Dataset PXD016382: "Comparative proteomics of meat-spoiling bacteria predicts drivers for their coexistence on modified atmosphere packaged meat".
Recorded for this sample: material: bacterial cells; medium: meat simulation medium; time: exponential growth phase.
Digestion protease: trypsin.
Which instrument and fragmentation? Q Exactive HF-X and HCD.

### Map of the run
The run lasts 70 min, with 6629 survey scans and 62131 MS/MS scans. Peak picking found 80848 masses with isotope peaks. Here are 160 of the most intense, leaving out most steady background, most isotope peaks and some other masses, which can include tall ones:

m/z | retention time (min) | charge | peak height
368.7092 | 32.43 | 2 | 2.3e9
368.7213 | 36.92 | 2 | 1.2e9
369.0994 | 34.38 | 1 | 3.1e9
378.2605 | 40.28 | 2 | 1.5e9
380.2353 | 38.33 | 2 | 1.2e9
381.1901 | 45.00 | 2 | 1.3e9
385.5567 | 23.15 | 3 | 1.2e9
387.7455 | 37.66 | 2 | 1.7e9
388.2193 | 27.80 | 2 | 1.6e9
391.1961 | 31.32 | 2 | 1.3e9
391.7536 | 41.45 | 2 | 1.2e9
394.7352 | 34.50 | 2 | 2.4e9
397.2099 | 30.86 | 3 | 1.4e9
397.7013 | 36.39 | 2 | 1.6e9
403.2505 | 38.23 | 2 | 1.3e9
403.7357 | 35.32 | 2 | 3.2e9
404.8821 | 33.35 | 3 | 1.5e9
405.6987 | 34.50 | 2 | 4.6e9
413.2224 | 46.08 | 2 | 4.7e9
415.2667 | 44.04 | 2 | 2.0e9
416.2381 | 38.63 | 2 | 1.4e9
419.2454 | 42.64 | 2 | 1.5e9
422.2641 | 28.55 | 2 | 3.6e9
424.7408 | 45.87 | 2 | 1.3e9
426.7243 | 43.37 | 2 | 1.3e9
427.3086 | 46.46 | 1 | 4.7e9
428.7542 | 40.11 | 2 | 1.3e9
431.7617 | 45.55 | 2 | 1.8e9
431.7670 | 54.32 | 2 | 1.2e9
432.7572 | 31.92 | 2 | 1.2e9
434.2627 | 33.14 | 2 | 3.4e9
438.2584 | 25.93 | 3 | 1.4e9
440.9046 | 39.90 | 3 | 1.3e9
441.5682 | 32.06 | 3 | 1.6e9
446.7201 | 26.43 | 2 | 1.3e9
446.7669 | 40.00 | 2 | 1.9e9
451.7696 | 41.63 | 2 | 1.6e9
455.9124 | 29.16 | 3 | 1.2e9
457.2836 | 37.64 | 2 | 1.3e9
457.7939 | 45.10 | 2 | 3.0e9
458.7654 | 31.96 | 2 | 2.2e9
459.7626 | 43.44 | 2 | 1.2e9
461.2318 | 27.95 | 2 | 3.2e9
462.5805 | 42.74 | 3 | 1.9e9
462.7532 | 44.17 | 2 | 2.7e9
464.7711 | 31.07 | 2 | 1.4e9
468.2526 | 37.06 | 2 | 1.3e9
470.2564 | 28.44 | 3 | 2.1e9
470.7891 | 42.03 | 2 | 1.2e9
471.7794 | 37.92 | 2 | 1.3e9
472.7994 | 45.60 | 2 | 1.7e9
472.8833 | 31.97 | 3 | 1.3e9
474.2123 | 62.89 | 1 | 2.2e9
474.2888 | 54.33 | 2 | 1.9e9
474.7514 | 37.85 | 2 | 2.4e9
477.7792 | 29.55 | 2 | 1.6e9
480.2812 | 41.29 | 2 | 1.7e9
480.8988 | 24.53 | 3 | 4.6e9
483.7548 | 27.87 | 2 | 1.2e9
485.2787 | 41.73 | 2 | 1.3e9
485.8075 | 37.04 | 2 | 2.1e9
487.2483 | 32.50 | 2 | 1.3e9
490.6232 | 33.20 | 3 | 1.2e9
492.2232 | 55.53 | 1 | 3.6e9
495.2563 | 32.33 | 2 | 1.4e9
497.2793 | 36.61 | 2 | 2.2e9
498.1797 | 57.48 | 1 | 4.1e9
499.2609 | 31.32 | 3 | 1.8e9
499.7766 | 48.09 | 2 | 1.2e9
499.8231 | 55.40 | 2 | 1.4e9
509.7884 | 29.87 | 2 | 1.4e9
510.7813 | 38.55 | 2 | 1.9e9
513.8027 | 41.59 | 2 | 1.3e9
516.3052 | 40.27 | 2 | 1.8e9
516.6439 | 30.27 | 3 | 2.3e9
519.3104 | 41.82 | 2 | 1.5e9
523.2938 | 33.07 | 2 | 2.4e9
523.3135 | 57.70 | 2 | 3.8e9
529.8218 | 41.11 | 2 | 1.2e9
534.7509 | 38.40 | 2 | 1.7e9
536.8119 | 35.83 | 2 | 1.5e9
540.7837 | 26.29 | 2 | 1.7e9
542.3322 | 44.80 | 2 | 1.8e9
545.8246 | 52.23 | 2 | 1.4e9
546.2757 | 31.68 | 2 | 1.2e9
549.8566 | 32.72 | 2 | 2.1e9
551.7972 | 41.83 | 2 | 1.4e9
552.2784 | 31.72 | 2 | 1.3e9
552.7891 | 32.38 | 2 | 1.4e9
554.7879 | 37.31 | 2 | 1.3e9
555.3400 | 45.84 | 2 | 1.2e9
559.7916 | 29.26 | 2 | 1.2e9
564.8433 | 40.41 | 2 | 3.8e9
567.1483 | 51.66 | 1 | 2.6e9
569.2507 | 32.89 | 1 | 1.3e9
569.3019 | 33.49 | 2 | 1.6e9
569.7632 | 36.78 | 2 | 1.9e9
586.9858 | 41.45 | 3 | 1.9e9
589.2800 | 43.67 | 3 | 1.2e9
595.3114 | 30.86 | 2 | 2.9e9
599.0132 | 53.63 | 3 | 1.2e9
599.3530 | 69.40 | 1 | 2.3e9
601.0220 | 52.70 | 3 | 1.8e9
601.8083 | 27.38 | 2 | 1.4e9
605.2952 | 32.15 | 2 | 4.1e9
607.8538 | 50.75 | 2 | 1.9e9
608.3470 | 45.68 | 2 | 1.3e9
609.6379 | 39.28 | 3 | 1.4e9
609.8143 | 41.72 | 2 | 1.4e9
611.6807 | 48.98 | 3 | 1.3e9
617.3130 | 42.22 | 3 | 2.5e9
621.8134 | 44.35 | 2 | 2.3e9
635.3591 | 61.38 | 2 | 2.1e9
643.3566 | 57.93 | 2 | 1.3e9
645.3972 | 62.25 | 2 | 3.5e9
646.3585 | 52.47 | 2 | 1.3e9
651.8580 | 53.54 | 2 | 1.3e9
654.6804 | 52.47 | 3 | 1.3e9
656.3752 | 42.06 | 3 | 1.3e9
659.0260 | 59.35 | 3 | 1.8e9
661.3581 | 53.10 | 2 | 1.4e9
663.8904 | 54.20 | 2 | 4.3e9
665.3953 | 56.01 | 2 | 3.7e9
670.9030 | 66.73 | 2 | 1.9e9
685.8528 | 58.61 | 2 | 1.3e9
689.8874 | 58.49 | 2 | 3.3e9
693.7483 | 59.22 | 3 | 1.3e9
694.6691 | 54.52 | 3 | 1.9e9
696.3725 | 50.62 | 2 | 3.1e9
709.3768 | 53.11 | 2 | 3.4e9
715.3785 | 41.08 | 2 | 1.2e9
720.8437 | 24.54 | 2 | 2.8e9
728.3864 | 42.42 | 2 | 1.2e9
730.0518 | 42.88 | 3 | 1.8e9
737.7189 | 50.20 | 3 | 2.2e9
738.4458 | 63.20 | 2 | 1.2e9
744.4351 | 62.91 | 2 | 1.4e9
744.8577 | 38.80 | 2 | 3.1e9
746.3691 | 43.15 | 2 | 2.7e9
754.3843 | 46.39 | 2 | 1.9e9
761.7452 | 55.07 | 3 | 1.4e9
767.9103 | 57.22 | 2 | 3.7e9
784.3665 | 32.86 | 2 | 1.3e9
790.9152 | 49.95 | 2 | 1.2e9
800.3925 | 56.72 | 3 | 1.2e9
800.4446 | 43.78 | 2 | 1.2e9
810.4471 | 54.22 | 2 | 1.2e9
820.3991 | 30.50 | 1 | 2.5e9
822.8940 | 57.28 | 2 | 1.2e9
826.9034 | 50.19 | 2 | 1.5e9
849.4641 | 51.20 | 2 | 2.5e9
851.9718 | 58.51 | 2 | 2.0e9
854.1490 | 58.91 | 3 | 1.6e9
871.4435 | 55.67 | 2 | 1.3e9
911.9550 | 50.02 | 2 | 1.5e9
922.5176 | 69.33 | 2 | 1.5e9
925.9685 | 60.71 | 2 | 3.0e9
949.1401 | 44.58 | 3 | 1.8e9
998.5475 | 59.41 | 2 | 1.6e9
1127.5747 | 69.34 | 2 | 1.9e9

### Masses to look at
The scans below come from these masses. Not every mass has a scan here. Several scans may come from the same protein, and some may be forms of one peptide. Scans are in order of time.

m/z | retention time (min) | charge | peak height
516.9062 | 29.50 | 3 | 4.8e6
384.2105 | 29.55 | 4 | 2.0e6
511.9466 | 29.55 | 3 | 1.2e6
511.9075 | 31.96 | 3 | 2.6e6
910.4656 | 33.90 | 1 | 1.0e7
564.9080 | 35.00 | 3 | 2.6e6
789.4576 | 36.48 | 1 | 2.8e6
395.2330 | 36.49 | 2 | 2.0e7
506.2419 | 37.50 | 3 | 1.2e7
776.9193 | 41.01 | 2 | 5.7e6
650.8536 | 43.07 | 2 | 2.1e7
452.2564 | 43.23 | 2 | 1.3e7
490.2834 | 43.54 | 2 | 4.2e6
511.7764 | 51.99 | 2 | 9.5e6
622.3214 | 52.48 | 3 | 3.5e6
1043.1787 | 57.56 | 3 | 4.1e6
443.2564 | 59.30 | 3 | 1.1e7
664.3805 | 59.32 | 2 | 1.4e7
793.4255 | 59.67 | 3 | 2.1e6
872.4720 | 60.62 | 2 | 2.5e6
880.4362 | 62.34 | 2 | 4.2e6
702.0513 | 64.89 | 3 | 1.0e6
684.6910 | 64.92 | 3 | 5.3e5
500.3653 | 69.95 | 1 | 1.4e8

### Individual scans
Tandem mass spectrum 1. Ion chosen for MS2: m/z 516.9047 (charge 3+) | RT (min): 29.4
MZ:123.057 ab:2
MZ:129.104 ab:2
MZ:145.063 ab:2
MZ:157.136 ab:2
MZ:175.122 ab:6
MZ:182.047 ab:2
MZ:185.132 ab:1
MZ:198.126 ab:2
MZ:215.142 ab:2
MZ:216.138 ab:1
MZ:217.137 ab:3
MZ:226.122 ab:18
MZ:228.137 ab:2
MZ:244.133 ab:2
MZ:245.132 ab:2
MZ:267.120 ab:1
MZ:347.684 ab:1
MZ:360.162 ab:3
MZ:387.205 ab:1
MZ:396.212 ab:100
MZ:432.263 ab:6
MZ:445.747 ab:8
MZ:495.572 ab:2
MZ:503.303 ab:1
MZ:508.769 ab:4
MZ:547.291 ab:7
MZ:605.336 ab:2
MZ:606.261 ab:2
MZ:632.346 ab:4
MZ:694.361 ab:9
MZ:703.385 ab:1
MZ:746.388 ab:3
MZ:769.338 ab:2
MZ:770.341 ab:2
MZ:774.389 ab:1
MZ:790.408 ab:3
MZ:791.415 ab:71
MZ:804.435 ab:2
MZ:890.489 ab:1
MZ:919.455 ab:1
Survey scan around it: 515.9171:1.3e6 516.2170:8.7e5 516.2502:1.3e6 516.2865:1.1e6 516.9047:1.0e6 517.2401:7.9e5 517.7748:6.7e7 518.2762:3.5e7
Interpretation: M[Oxidation]EM[Oxidation]EHINENTIR
Confidence in the match: 90%
Not ruled out: none
Interpreted peaks: 175.122 y1, 632.346 y5, 746.388 y6, 503.303 y4

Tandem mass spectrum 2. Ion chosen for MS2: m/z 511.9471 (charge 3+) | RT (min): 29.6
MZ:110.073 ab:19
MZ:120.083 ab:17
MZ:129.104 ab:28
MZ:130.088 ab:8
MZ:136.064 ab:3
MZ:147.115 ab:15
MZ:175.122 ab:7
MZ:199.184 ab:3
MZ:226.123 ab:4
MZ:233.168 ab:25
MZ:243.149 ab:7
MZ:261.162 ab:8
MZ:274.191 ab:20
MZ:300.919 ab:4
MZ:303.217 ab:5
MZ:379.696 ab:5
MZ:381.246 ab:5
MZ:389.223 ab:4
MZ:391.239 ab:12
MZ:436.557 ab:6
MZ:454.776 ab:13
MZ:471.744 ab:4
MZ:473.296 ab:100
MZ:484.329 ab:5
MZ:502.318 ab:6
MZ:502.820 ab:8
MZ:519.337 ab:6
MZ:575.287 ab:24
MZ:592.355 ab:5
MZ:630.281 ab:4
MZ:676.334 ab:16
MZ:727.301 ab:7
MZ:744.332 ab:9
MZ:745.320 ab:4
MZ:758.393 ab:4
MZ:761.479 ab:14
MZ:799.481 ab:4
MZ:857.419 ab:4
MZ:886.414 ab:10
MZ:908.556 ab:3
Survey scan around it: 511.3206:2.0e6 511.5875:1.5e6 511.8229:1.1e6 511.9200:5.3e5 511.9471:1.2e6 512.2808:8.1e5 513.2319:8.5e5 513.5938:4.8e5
Interpretation: LIHEVPSPNEDKR
Confidence in the match: 90%
Not ruled out: none
Interpreted peaks: 110.073 H immonium, 175.122 y1, 436.557 y11+++, 379.696 y6++, 592.355 b5, 303.217 y2, 758.393 y6, 471.744 y8++, 199.184 a2
Likely co-fragmented peptide: LFNKKPFK (2+), giving 147.115 y1, 261.162 b2, 391.239 y3, 519.337 y4, 761.479 y6, 908.556 y7

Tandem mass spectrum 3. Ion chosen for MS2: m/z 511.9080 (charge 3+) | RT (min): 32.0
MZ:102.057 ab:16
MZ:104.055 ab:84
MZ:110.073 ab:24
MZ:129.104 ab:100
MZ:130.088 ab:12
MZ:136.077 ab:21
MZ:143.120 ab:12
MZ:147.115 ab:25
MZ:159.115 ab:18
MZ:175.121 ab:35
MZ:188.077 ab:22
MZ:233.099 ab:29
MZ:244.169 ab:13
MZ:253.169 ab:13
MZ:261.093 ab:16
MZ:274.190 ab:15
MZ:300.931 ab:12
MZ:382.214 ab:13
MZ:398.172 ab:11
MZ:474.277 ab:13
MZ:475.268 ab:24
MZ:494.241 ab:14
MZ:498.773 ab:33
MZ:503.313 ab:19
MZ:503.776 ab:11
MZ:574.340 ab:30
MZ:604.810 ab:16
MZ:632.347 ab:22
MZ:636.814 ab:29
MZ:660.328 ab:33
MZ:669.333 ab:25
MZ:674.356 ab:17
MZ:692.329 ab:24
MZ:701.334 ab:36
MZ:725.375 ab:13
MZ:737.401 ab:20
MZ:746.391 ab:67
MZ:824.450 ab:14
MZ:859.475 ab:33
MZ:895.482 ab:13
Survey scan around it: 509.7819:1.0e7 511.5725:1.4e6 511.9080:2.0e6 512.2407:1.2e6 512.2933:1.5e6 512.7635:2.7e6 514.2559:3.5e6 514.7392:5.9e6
Interpretation: MEM[Oxidation]EHINENTIR as its M+1 isotope
Confidence in the match: 99%
Not ruled out: none
Interpreted peaks: 104.055 M immonium, 746.391 y6, 701.334 y11++, 175.121 y1, 498.773 y8++, 859.475 y7, 233.099 a2, 636.814 y10++, 669.333 y11-CH4SO++, 110.073 H immonium, 692.329 y11-H2O++, 632.347 y5, 604.810 y10-CH4SO++, 261.093 b2, 102.057 E immonium, 494.241 internal EHIN

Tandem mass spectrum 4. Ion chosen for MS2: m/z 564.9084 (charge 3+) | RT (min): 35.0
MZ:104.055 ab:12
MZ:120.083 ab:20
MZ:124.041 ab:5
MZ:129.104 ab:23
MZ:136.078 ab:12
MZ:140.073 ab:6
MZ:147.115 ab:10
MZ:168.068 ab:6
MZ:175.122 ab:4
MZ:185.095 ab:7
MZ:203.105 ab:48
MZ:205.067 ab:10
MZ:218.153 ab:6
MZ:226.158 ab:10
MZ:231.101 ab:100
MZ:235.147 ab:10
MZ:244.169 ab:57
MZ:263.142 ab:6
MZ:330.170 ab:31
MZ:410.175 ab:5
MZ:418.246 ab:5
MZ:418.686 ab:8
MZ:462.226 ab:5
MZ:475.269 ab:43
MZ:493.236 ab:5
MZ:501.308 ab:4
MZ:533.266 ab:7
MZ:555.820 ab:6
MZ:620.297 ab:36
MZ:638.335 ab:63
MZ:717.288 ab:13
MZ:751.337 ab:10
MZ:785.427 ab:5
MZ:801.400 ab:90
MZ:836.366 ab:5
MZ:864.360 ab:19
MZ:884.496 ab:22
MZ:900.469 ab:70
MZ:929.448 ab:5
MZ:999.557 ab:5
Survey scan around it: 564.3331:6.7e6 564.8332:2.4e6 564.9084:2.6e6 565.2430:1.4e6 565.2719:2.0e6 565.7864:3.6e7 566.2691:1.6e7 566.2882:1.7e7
Interpretation: no peptide assigned

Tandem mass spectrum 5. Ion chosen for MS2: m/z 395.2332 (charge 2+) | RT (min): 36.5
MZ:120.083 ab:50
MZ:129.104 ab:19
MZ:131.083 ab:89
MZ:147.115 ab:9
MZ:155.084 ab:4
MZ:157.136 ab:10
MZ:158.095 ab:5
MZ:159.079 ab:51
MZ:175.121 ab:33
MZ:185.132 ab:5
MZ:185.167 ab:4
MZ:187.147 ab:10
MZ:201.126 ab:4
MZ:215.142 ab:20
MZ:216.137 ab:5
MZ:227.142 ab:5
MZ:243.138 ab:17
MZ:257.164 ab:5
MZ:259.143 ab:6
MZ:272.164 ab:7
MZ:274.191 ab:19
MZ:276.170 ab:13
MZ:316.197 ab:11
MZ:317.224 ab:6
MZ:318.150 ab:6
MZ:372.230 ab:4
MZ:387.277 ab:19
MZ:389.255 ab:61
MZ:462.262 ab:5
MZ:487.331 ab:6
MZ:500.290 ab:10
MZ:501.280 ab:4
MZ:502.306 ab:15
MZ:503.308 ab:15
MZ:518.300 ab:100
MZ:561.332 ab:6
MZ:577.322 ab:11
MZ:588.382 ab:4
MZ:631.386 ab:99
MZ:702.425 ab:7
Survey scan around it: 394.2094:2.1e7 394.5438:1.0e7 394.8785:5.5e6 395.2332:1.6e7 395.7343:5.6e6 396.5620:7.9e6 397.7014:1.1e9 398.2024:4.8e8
Interpretation: SALELTR
Confidence in the match: 99%
Not ruled out: none
Interpreted peaks: 518.300 y4, 631.386 y5, 131.083 a2, 389.255 y3, 159.079 b2, 175.121 y1, 215.142 internal LT, 243.138 internal LE, 276.170 y2, 316.197 y5++, 500.290 y4-H2O, 187.147 internal LT-CO, 157.136 internal AL-CO, 702.425 y6, 272.164 b3, 259.143 y2-NH3, 158.095 y1-NH3, 185.132 internal AL, 372.230 y3-NH3

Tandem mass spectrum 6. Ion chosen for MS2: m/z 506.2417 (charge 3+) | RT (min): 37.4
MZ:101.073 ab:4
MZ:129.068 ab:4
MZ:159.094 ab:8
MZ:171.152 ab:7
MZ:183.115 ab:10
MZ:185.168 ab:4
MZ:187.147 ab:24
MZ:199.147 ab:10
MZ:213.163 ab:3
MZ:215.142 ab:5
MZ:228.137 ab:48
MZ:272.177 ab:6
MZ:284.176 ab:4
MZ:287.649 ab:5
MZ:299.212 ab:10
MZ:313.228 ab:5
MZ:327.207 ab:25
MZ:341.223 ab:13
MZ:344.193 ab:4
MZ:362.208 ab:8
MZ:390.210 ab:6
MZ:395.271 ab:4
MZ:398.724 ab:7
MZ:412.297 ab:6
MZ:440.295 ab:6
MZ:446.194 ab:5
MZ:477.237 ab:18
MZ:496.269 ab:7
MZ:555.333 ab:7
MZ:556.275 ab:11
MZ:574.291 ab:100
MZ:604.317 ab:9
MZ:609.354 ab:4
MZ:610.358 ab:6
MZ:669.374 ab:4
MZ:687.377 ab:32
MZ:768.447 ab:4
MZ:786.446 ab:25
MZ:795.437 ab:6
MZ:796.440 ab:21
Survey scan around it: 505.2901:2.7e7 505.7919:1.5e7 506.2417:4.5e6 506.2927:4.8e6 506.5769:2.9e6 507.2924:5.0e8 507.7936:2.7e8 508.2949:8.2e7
Interpretation: MEMEHINENTIR
Confidence in the match: 60%
Not ruled out: none
Interpreted peaks: nothing assigned

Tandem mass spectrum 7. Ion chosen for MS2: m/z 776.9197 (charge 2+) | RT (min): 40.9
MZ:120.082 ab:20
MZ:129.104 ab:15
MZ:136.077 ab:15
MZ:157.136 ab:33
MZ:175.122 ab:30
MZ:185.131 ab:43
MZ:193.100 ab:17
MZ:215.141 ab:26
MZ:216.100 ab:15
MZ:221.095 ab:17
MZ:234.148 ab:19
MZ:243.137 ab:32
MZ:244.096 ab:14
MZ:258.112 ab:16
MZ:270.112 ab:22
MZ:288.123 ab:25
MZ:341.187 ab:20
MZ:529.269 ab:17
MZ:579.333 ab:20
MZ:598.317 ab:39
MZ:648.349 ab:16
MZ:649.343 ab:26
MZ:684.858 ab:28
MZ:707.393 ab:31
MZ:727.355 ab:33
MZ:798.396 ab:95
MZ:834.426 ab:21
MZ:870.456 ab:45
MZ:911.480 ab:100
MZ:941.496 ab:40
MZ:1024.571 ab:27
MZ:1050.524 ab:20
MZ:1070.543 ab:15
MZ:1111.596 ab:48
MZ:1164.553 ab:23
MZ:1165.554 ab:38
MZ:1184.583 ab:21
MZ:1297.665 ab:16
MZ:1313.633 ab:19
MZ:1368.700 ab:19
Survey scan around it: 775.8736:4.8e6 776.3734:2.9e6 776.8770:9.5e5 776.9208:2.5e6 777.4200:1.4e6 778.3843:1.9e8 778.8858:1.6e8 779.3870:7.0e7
Interpretation: IAAGTMYGATENLLK
Confidence in the match: 60%
Not ruled out: none
Interpreted peaks: 185.131 b2, 157.136 a2, 684.858 y13++, 1368.700 y13, 1297.665 y12, 136.077 Y immonium

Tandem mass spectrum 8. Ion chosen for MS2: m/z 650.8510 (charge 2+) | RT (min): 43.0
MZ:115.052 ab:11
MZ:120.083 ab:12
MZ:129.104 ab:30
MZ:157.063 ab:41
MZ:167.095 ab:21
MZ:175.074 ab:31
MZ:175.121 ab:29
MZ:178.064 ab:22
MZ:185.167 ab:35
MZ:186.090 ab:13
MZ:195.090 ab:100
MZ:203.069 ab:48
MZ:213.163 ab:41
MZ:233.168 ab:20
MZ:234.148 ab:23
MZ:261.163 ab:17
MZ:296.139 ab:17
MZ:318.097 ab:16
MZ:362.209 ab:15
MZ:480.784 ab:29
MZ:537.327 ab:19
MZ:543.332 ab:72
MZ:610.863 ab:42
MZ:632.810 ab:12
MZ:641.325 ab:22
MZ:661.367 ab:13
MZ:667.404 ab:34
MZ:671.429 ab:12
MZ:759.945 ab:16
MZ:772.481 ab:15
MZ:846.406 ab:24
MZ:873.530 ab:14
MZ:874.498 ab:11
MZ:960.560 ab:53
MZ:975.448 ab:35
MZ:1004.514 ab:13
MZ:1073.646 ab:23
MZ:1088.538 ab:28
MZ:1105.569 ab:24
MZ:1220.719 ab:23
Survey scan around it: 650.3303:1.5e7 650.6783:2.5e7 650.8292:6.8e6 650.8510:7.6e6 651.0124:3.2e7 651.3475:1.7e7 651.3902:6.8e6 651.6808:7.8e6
Interpretation: VLIENADLEER
Confidence in the match: 90%
Not ruled out: none
Interpreted peaks: 213.163 b2, 975.448 y8, 185.167 a2, 175.121 y1, 1088.538 y9, 846.406 y7

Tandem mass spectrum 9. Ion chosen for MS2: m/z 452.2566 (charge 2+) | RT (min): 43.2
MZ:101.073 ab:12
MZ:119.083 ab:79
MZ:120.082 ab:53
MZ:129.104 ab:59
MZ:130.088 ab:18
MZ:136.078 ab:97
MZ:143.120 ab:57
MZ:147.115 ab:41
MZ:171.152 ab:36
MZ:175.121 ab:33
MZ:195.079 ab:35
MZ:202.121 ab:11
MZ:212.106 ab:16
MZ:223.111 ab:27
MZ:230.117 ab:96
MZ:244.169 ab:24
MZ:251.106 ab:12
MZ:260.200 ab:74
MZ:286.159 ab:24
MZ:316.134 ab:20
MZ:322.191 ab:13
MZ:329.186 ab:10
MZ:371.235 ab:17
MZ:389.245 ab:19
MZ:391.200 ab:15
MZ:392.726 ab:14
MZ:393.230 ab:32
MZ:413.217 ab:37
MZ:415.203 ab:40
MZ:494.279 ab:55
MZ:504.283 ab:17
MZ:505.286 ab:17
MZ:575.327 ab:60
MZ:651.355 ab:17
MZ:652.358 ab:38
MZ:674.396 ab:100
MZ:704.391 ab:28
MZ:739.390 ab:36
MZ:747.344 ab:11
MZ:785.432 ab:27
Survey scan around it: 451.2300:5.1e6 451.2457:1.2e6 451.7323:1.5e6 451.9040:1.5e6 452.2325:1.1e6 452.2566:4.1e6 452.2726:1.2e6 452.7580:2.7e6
Interpretation: TQVWEIK
Confidence in the match: 99%
Not ruled out: none
Interpreted peaks: 674.396 y5, 230.117 b2, 260.200 y2, 575.327 y4, 129.104 y1-H2O, 147.115 y1, 415.203 internal VWE, 739.390 b6-H2O, 785.432 y6-NH3, 389.245 y3, 130.088 y1-NH3, 371.235 y3-H2O, 212.106 b2-H2O, 392.726 y6-H2O++, 101.073 Q immonium, 202.121 a2, 329.186 b3

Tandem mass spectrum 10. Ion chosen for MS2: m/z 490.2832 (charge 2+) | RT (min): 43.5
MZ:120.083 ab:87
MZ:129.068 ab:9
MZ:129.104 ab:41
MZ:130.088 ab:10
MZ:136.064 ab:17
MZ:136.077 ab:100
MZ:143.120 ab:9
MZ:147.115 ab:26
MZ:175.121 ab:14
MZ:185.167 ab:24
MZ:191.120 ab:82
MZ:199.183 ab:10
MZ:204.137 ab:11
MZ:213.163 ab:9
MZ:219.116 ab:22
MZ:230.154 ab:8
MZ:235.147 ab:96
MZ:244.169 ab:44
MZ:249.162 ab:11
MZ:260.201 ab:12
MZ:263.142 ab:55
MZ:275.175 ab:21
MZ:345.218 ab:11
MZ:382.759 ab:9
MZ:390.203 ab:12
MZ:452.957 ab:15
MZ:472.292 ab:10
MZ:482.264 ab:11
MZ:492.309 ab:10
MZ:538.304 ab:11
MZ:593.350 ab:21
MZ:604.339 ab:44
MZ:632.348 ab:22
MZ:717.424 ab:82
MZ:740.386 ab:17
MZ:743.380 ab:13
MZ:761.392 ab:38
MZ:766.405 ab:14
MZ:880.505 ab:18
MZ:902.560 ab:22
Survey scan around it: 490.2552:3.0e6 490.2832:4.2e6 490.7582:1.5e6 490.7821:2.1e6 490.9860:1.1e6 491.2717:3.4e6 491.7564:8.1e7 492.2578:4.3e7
Interpretation: VYLLTDAGK
Confidence in the match: 99%
Not ruled out: none
Interpreted peaks: 136.077 Y immonium, 235.147 a2, 717.424 y7, 263.142 b2, 604.339 y6, 129.104 y1-H2O, 147.115 y1, 275.175 y3, 390.203 y4, 204.137 y2, 130.088 y1-NH3, 129.068 internal AG

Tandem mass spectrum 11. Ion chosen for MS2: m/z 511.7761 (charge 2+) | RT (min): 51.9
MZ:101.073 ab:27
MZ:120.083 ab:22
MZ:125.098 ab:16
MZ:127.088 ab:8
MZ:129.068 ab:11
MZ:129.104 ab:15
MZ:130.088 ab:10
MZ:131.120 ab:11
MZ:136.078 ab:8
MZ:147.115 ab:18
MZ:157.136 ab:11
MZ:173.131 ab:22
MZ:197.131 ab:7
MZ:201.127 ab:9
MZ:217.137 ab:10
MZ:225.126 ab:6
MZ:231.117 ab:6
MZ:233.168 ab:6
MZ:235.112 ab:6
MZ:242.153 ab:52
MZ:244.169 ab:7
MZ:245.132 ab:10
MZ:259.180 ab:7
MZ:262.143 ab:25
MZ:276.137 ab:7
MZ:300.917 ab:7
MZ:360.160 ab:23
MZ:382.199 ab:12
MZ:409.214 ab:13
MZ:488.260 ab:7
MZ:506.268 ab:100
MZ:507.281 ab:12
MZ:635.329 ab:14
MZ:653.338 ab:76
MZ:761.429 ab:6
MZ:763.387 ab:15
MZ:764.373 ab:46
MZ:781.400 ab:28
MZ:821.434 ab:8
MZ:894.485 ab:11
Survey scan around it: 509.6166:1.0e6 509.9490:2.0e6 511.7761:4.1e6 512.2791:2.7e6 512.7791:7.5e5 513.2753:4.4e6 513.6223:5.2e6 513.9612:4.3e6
Interpretation: GAIQFPFDK
Confidence in the match: 99%
Not ruled out: none
Interpreted peaks: 506.268 y4, 653.338 y5, 242.153 b3, 764.373 y6-NH3, 781.400 y6, 101.073 a2, 262.143 y2, 360.160 internal PFD, 120.083 F immonium, 147.115 y1, 129.104 y1-H2O, 763.387 y6-H2O, 635.329 y5-H2O, 409.214 y3, 382.199 y6-H2O++, 894.485 y7, 129.068 b2, 245.132 internal FP, 217.137 internal FP-CO, 130.088 y1-NH3, 488.260 y4-H2O, 276.137 internal QF

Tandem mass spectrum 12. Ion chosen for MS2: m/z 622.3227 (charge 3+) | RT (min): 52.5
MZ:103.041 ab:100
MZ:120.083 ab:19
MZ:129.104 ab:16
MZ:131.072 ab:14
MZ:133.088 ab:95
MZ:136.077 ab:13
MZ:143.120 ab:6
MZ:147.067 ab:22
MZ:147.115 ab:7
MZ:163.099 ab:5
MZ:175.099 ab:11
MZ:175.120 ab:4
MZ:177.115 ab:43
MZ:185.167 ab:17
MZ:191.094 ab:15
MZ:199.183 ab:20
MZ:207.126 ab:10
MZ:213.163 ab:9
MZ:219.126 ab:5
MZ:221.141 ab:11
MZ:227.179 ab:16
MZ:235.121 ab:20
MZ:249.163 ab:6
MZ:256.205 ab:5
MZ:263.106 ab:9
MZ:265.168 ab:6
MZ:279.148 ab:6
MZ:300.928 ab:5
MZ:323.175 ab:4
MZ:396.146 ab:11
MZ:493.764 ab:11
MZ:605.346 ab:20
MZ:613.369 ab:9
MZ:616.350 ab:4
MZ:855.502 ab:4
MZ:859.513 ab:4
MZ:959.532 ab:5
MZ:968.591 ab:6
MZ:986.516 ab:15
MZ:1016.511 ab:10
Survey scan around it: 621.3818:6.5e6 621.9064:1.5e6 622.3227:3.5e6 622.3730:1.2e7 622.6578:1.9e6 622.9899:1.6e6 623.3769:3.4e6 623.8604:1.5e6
Interpretation: IVYLDSGMPFEHSITR
Confidence in the match: 60%
Not ruled out: none
Interpreted peaks: 120.083 F immonium, 185.167 a2, 986.516 y8, 136.077 Y immonium, 493.764 y8++, 213.163 b2, 175.120 y1

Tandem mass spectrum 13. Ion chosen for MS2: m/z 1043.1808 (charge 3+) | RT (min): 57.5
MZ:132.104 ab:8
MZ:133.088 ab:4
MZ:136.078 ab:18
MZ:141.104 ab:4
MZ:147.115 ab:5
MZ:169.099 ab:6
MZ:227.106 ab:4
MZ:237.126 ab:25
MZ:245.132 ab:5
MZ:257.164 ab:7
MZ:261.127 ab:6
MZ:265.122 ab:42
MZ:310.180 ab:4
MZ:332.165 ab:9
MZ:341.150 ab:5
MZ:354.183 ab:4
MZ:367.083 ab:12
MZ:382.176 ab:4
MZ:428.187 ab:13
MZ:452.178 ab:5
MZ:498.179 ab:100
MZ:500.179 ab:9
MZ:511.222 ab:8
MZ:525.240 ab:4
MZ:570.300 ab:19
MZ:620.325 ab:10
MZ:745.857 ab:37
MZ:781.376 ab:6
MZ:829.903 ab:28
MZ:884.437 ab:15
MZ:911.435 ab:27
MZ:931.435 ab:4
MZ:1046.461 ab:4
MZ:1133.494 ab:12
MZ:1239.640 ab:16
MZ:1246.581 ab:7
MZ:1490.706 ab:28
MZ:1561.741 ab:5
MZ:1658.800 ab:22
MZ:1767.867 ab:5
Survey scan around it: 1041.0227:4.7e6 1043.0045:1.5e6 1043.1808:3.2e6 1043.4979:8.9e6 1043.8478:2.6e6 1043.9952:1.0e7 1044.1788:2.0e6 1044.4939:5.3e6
Interpretation: GGGLNEQFDLSELPENSTPEDFTEFVKK
Confidence in the match: 60%
Not ruled out: none
Interpreted peaks: 1239.640 y10, 884.437 y15++, 620.325 y10++, 511.222 b6-NH3, 147.115 y1, 1767.867 y15, 382.176 b5-NH3
Likely co-fragmented peptide: TYYPAPFLSDETMPYYK (2+), giving 265.122 b2, 310.180 y2, 428.187 b3, 525.240 b4, 570.300 y4, 931.435 y7, 1046.461 y8, 1133.494 y9, 1246.581 y10, 1490.706 y12, 1561.741 y13, 1658.800 y14

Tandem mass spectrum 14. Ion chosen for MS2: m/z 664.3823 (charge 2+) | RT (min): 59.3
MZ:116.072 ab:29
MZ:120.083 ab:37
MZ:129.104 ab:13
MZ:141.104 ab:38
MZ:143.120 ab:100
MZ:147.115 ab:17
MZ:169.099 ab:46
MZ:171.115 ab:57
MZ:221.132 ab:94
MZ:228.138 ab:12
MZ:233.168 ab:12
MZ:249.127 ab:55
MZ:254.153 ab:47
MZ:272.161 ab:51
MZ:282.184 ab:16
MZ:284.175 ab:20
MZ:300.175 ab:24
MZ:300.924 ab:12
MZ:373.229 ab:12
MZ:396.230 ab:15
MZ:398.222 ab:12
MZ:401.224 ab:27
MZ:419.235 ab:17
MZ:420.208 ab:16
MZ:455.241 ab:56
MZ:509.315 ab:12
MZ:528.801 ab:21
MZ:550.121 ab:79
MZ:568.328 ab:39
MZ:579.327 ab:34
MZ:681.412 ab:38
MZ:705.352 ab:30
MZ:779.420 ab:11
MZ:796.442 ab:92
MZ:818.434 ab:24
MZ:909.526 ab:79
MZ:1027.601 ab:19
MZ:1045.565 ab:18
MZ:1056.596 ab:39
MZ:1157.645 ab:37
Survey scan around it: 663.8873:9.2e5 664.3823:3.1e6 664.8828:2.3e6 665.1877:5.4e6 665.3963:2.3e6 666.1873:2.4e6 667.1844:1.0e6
Interpretation: GITFLDLLGNHK
Confidence in the match: 99%
Not ruled out: none
Interpreted peaks: 143.120 a2, 221.132 internal TF-CO, 796.442 y7, 909.526 y8, 171.115 b2, 455.241 y4, 249.127 internal TF, 272.161 b3, 254.153 b3-H2O, 568.328 y5, 1056.596 y9, 681.412 y6, 120.083 F immonium, 1157.645 y10, 579.327 y10++, 401.224 b4-H2O, 528.801 y9++, 284.175 y2, 419.235 b4, 147.115 y1, 129.104 y1-H2O, 398.222 y3, 779.420 y7-NH3

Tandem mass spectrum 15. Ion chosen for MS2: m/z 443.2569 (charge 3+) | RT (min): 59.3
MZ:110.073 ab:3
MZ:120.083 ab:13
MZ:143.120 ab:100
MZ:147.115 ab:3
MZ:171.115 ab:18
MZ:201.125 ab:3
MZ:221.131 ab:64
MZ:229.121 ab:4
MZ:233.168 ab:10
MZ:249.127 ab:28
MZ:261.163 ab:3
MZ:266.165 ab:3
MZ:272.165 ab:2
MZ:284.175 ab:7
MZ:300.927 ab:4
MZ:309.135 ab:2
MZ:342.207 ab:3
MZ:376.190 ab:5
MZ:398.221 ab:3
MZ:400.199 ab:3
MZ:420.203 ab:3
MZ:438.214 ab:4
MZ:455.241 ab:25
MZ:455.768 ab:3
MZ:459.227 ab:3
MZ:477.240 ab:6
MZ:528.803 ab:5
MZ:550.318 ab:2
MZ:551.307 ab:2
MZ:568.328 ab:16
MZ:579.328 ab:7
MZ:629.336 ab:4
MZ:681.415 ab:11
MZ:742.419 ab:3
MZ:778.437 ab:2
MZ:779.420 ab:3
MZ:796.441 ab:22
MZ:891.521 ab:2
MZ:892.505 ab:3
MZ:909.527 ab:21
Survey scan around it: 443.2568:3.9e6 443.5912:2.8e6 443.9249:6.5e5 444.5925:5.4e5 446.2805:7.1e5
Same neutral mass as scan 14, at another charge and at about the same time. The peaks in common include that scan's y3, y4, y5, y6, y7, y8, y9++ and y10++.
Interpretation: GITFLDLLGNHK
Confidence in the match: 99%
Not ruled out: none
Interpreted peaks: 143.120 a2, 221.131 internal TF-CO, 249.127 internal TF, 455.241 y4, 796.441 y7, 909.527 y8, 171.115 b2, 568.328 y5, 120.083 F immonium, 681.415 y6, 233.168 internal FL-CO, 284.175 y2, 579.328 y10++, 477.240 internal TFLD, 528.803 y9++, 376.190 internal FLD, 438.214 y4-NH3, 629.336 b6-H2O, 229.121 internal LD, 742.419 b7-H2O, 266.165 y2-H2O, 147.115 y1, 261.163 internal FL, 892.505 y8-NH3, 779.420 y7-NH3, 342.207 internal LDL, 398.221 y3, 110.073 H immonium, 201.125 internal LD-CO, 778.437 y7-H2O, 272.165 b3, 551.307 y5-NH3, 309.135 internal GNH, 891.521 y8-H2O

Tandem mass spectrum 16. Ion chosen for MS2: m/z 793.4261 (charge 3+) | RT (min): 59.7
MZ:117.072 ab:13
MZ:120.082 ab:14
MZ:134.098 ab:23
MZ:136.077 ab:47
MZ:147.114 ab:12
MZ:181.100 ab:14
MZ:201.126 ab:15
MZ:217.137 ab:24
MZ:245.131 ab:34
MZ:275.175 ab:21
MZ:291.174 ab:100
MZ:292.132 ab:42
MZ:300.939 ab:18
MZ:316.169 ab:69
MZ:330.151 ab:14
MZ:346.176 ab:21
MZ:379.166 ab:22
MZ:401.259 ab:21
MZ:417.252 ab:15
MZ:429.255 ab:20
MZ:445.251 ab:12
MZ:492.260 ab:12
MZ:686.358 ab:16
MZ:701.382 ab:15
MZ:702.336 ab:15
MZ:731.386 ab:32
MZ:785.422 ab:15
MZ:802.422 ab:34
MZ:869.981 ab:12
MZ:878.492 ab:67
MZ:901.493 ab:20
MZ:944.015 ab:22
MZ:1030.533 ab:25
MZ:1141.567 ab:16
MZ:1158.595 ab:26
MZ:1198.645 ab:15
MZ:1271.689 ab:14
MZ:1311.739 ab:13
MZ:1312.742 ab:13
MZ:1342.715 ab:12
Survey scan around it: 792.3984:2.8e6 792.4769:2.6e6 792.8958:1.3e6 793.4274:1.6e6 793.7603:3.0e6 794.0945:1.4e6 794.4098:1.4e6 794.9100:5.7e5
Interpretation: ISYQMPTFVLNGNLVHFAAQK
Confidence in the match: 90%
Not ruled out: none
Interpreted peaks: 878.492 y16++, 136.077 Y immonium, 379.166 internal SYQ, 944.015 y17++, 275.175 y2, 346.176 b3-H2O, 702.336 b6-H2O, 201.126 b2, 1198.645 y11, 417.252 y4, 701.382 y6, 120.082 F immonium, 330.151 internal MPT, 1312.742 y12 13C, 1311.739 y12, 869.981 y16-NH3++, 445.251 internal PTFV, 147.114 y1

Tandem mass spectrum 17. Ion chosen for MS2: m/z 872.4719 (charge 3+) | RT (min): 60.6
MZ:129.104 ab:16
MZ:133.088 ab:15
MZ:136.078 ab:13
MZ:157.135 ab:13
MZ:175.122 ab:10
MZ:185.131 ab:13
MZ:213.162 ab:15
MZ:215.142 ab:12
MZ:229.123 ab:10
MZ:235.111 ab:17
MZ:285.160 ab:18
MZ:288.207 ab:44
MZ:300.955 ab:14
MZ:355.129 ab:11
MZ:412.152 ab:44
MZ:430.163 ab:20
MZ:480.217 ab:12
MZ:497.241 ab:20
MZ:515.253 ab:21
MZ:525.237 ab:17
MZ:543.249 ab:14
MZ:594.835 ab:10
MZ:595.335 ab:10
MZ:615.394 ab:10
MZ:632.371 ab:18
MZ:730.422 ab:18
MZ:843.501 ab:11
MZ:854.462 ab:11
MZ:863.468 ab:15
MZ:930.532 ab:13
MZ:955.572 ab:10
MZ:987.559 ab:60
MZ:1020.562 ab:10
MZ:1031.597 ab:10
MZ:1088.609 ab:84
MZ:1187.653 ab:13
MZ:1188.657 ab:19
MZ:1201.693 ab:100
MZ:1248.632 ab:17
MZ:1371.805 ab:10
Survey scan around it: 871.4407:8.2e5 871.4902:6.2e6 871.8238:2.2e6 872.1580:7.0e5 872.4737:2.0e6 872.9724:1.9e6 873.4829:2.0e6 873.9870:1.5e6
Interpretation: no reliable match

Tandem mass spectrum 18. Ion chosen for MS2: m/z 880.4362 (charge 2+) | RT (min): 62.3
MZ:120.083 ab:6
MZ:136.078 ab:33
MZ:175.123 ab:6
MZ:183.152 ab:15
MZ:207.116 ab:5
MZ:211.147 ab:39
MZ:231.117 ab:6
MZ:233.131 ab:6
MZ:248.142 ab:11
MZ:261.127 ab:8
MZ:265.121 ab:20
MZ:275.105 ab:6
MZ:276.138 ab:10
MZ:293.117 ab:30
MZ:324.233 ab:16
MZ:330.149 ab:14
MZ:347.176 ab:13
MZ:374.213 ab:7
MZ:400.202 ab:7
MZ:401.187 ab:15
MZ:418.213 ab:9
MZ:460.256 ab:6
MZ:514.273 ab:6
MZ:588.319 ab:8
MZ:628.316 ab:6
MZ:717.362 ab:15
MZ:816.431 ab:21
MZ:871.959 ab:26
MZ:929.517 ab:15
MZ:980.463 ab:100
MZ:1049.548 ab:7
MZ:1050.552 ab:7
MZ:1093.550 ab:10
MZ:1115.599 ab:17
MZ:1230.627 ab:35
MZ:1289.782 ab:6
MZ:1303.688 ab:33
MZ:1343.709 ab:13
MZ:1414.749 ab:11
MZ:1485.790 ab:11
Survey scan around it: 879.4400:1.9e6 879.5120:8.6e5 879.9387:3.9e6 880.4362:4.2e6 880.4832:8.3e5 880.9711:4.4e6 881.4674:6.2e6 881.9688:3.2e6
Interpretation: no confident match

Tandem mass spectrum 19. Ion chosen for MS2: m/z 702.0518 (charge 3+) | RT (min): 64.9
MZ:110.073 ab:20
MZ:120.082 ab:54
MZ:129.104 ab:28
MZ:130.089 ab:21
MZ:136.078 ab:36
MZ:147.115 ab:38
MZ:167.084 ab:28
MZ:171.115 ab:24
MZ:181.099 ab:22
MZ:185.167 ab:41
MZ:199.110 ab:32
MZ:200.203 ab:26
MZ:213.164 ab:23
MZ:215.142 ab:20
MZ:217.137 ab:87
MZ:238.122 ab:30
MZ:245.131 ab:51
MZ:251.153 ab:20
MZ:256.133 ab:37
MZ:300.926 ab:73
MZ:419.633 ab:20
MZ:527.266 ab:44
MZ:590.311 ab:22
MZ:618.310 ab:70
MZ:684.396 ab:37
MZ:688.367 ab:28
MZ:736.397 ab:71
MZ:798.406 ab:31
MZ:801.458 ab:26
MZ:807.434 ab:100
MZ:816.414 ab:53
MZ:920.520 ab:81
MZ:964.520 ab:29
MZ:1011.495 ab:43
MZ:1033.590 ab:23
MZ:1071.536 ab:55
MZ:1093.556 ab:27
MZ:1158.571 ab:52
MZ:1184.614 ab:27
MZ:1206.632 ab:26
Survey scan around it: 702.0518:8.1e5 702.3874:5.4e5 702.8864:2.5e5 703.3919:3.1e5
Interpretation: HIGFYPTPSAIIAFEEALK
Confidence in the match: 90%
Not ruled out: none
Interpreted peaks: 807.434 y7, 920.520 y8, 736.397 y6, 618.310 b5, 1071.536 b10, 120.082 F immonium, 816.414 b7, 527.266 b10-H2O++, 147.115 y1, 256.133 internal PSA, 136.078 Y immonium, 199.110 internal PT, 798.406 b7-H2O, 238.122 internal PSA-H2O, 129.104 y1-H2O, 1184.614 b11, 171.115 internal IG, 181.099 internal PT-H2O, 590.311 a5, 130.089 y1-NH3, 110.073 H immonium, 251.153 b2

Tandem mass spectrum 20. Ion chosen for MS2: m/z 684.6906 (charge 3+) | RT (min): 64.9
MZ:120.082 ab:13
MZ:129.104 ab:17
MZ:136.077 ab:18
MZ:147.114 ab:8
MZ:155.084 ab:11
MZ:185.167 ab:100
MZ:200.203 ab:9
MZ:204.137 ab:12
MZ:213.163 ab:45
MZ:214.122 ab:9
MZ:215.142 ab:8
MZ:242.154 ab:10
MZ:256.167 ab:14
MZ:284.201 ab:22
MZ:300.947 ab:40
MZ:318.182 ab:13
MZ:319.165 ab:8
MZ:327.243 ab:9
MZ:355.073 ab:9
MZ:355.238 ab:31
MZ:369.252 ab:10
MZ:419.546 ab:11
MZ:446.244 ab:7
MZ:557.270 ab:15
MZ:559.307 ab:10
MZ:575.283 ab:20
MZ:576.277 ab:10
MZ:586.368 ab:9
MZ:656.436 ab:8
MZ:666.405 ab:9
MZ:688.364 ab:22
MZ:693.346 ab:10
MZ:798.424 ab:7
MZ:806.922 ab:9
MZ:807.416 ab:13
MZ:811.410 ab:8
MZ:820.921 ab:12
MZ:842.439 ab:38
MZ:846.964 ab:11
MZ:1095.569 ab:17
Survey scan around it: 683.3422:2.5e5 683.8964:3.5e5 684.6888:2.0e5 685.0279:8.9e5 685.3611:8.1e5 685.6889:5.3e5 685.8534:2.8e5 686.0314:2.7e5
Interpretation: unassigned

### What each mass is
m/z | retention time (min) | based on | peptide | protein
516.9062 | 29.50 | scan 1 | M[Oxidation]EM[Oxidation]EHINENTIR | mecA
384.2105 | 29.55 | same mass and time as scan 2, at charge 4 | LIHEVPSPNEDKR | PadR family transcriptional regulator (A0AAW9K9W4)
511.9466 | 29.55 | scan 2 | LIHEVPSPNEDKR | PadR family transcriptional regulator (A0AAW9K9W4)
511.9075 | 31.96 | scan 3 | MEM[Oxidation]EHINENTIR as its M+1 isotope | mecA
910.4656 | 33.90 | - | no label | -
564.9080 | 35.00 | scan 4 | no label | -
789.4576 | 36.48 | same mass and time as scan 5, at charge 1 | SALELTR | mecA
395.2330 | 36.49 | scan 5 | SALELTR | mecA
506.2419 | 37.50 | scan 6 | MEMEHINENTIR (uncertain) | mecA, if the peptide is right
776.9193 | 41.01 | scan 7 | IAAGTMYGATENLLK (uncertain) | PadR family transcriptional regulator (A0AAW9K9W4), if the peptide is right
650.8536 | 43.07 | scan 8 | VLIENADLEER | mecA
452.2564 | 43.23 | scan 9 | TQVWEIK | PaaI family thioesterase (A0AAW9K0N0)
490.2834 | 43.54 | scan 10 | VYLLTDAGK | PadR family transcriptional regulator (A0AAW9K9W4)
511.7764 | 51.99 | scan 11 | GAIQFPFDK | DUF1801 domain-containing protein (A0AAW9JQ19)
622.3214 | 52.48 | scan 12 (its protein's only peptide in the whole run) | IVYLDSGMPFEHSITR (uncertain) | GntR family transcriptional regulator (A0AAW9K8V1), if the peptide is right (rests on one peptide)
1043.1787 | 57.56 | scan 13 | GGGLNEQFDLSELPENSTPEDFTEFVKK (uncertain) | mecA, if the peptide is right
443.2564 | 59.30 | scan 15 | GITFLDLLGNHK | mecA
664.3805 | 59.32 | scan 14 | GITFLDLLGNHK | mecA
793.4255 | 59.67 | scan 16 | ISYQMPTFVLNGNLVHFAAQK | DUF1801 domain-containing protein (A0AAW9JQ19)
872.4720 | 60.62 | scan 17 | no label | -
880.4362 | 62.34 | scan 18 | no label | -
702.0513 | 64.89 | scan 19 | HIGFYPTPSAIIAFEEALK | DUF1801 domain-containing protein (A0AAW9JQ19)
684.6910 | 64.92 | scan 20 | no label | -
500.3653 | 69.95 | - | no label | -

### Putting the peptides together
- Scans 1, 3, 5, 8, 14 and 15: 4 peptides of Adapter protein MecA (mecA, A0AAW9JSL9). These scans cover residues 1-35 and 212-218 of its 222 residues. Scans 6 and 13 may belong here too.
- Scans 2 and 10: 2 peptides of PadR family transcriptional regulator (RAK27_14760, A0AAW9K9W4). These scans cover residues 60-72 and 75-83 of its 104 residues. Scan 7 may belong here too.
- Scans 11, 16 and 19: 3 peptides of DUF1801 domain-containing protein (RAK27_07745, A0AAW9JQ19). These scans cover residues 44-64, 66-84 and 91-99 of its 120 residues.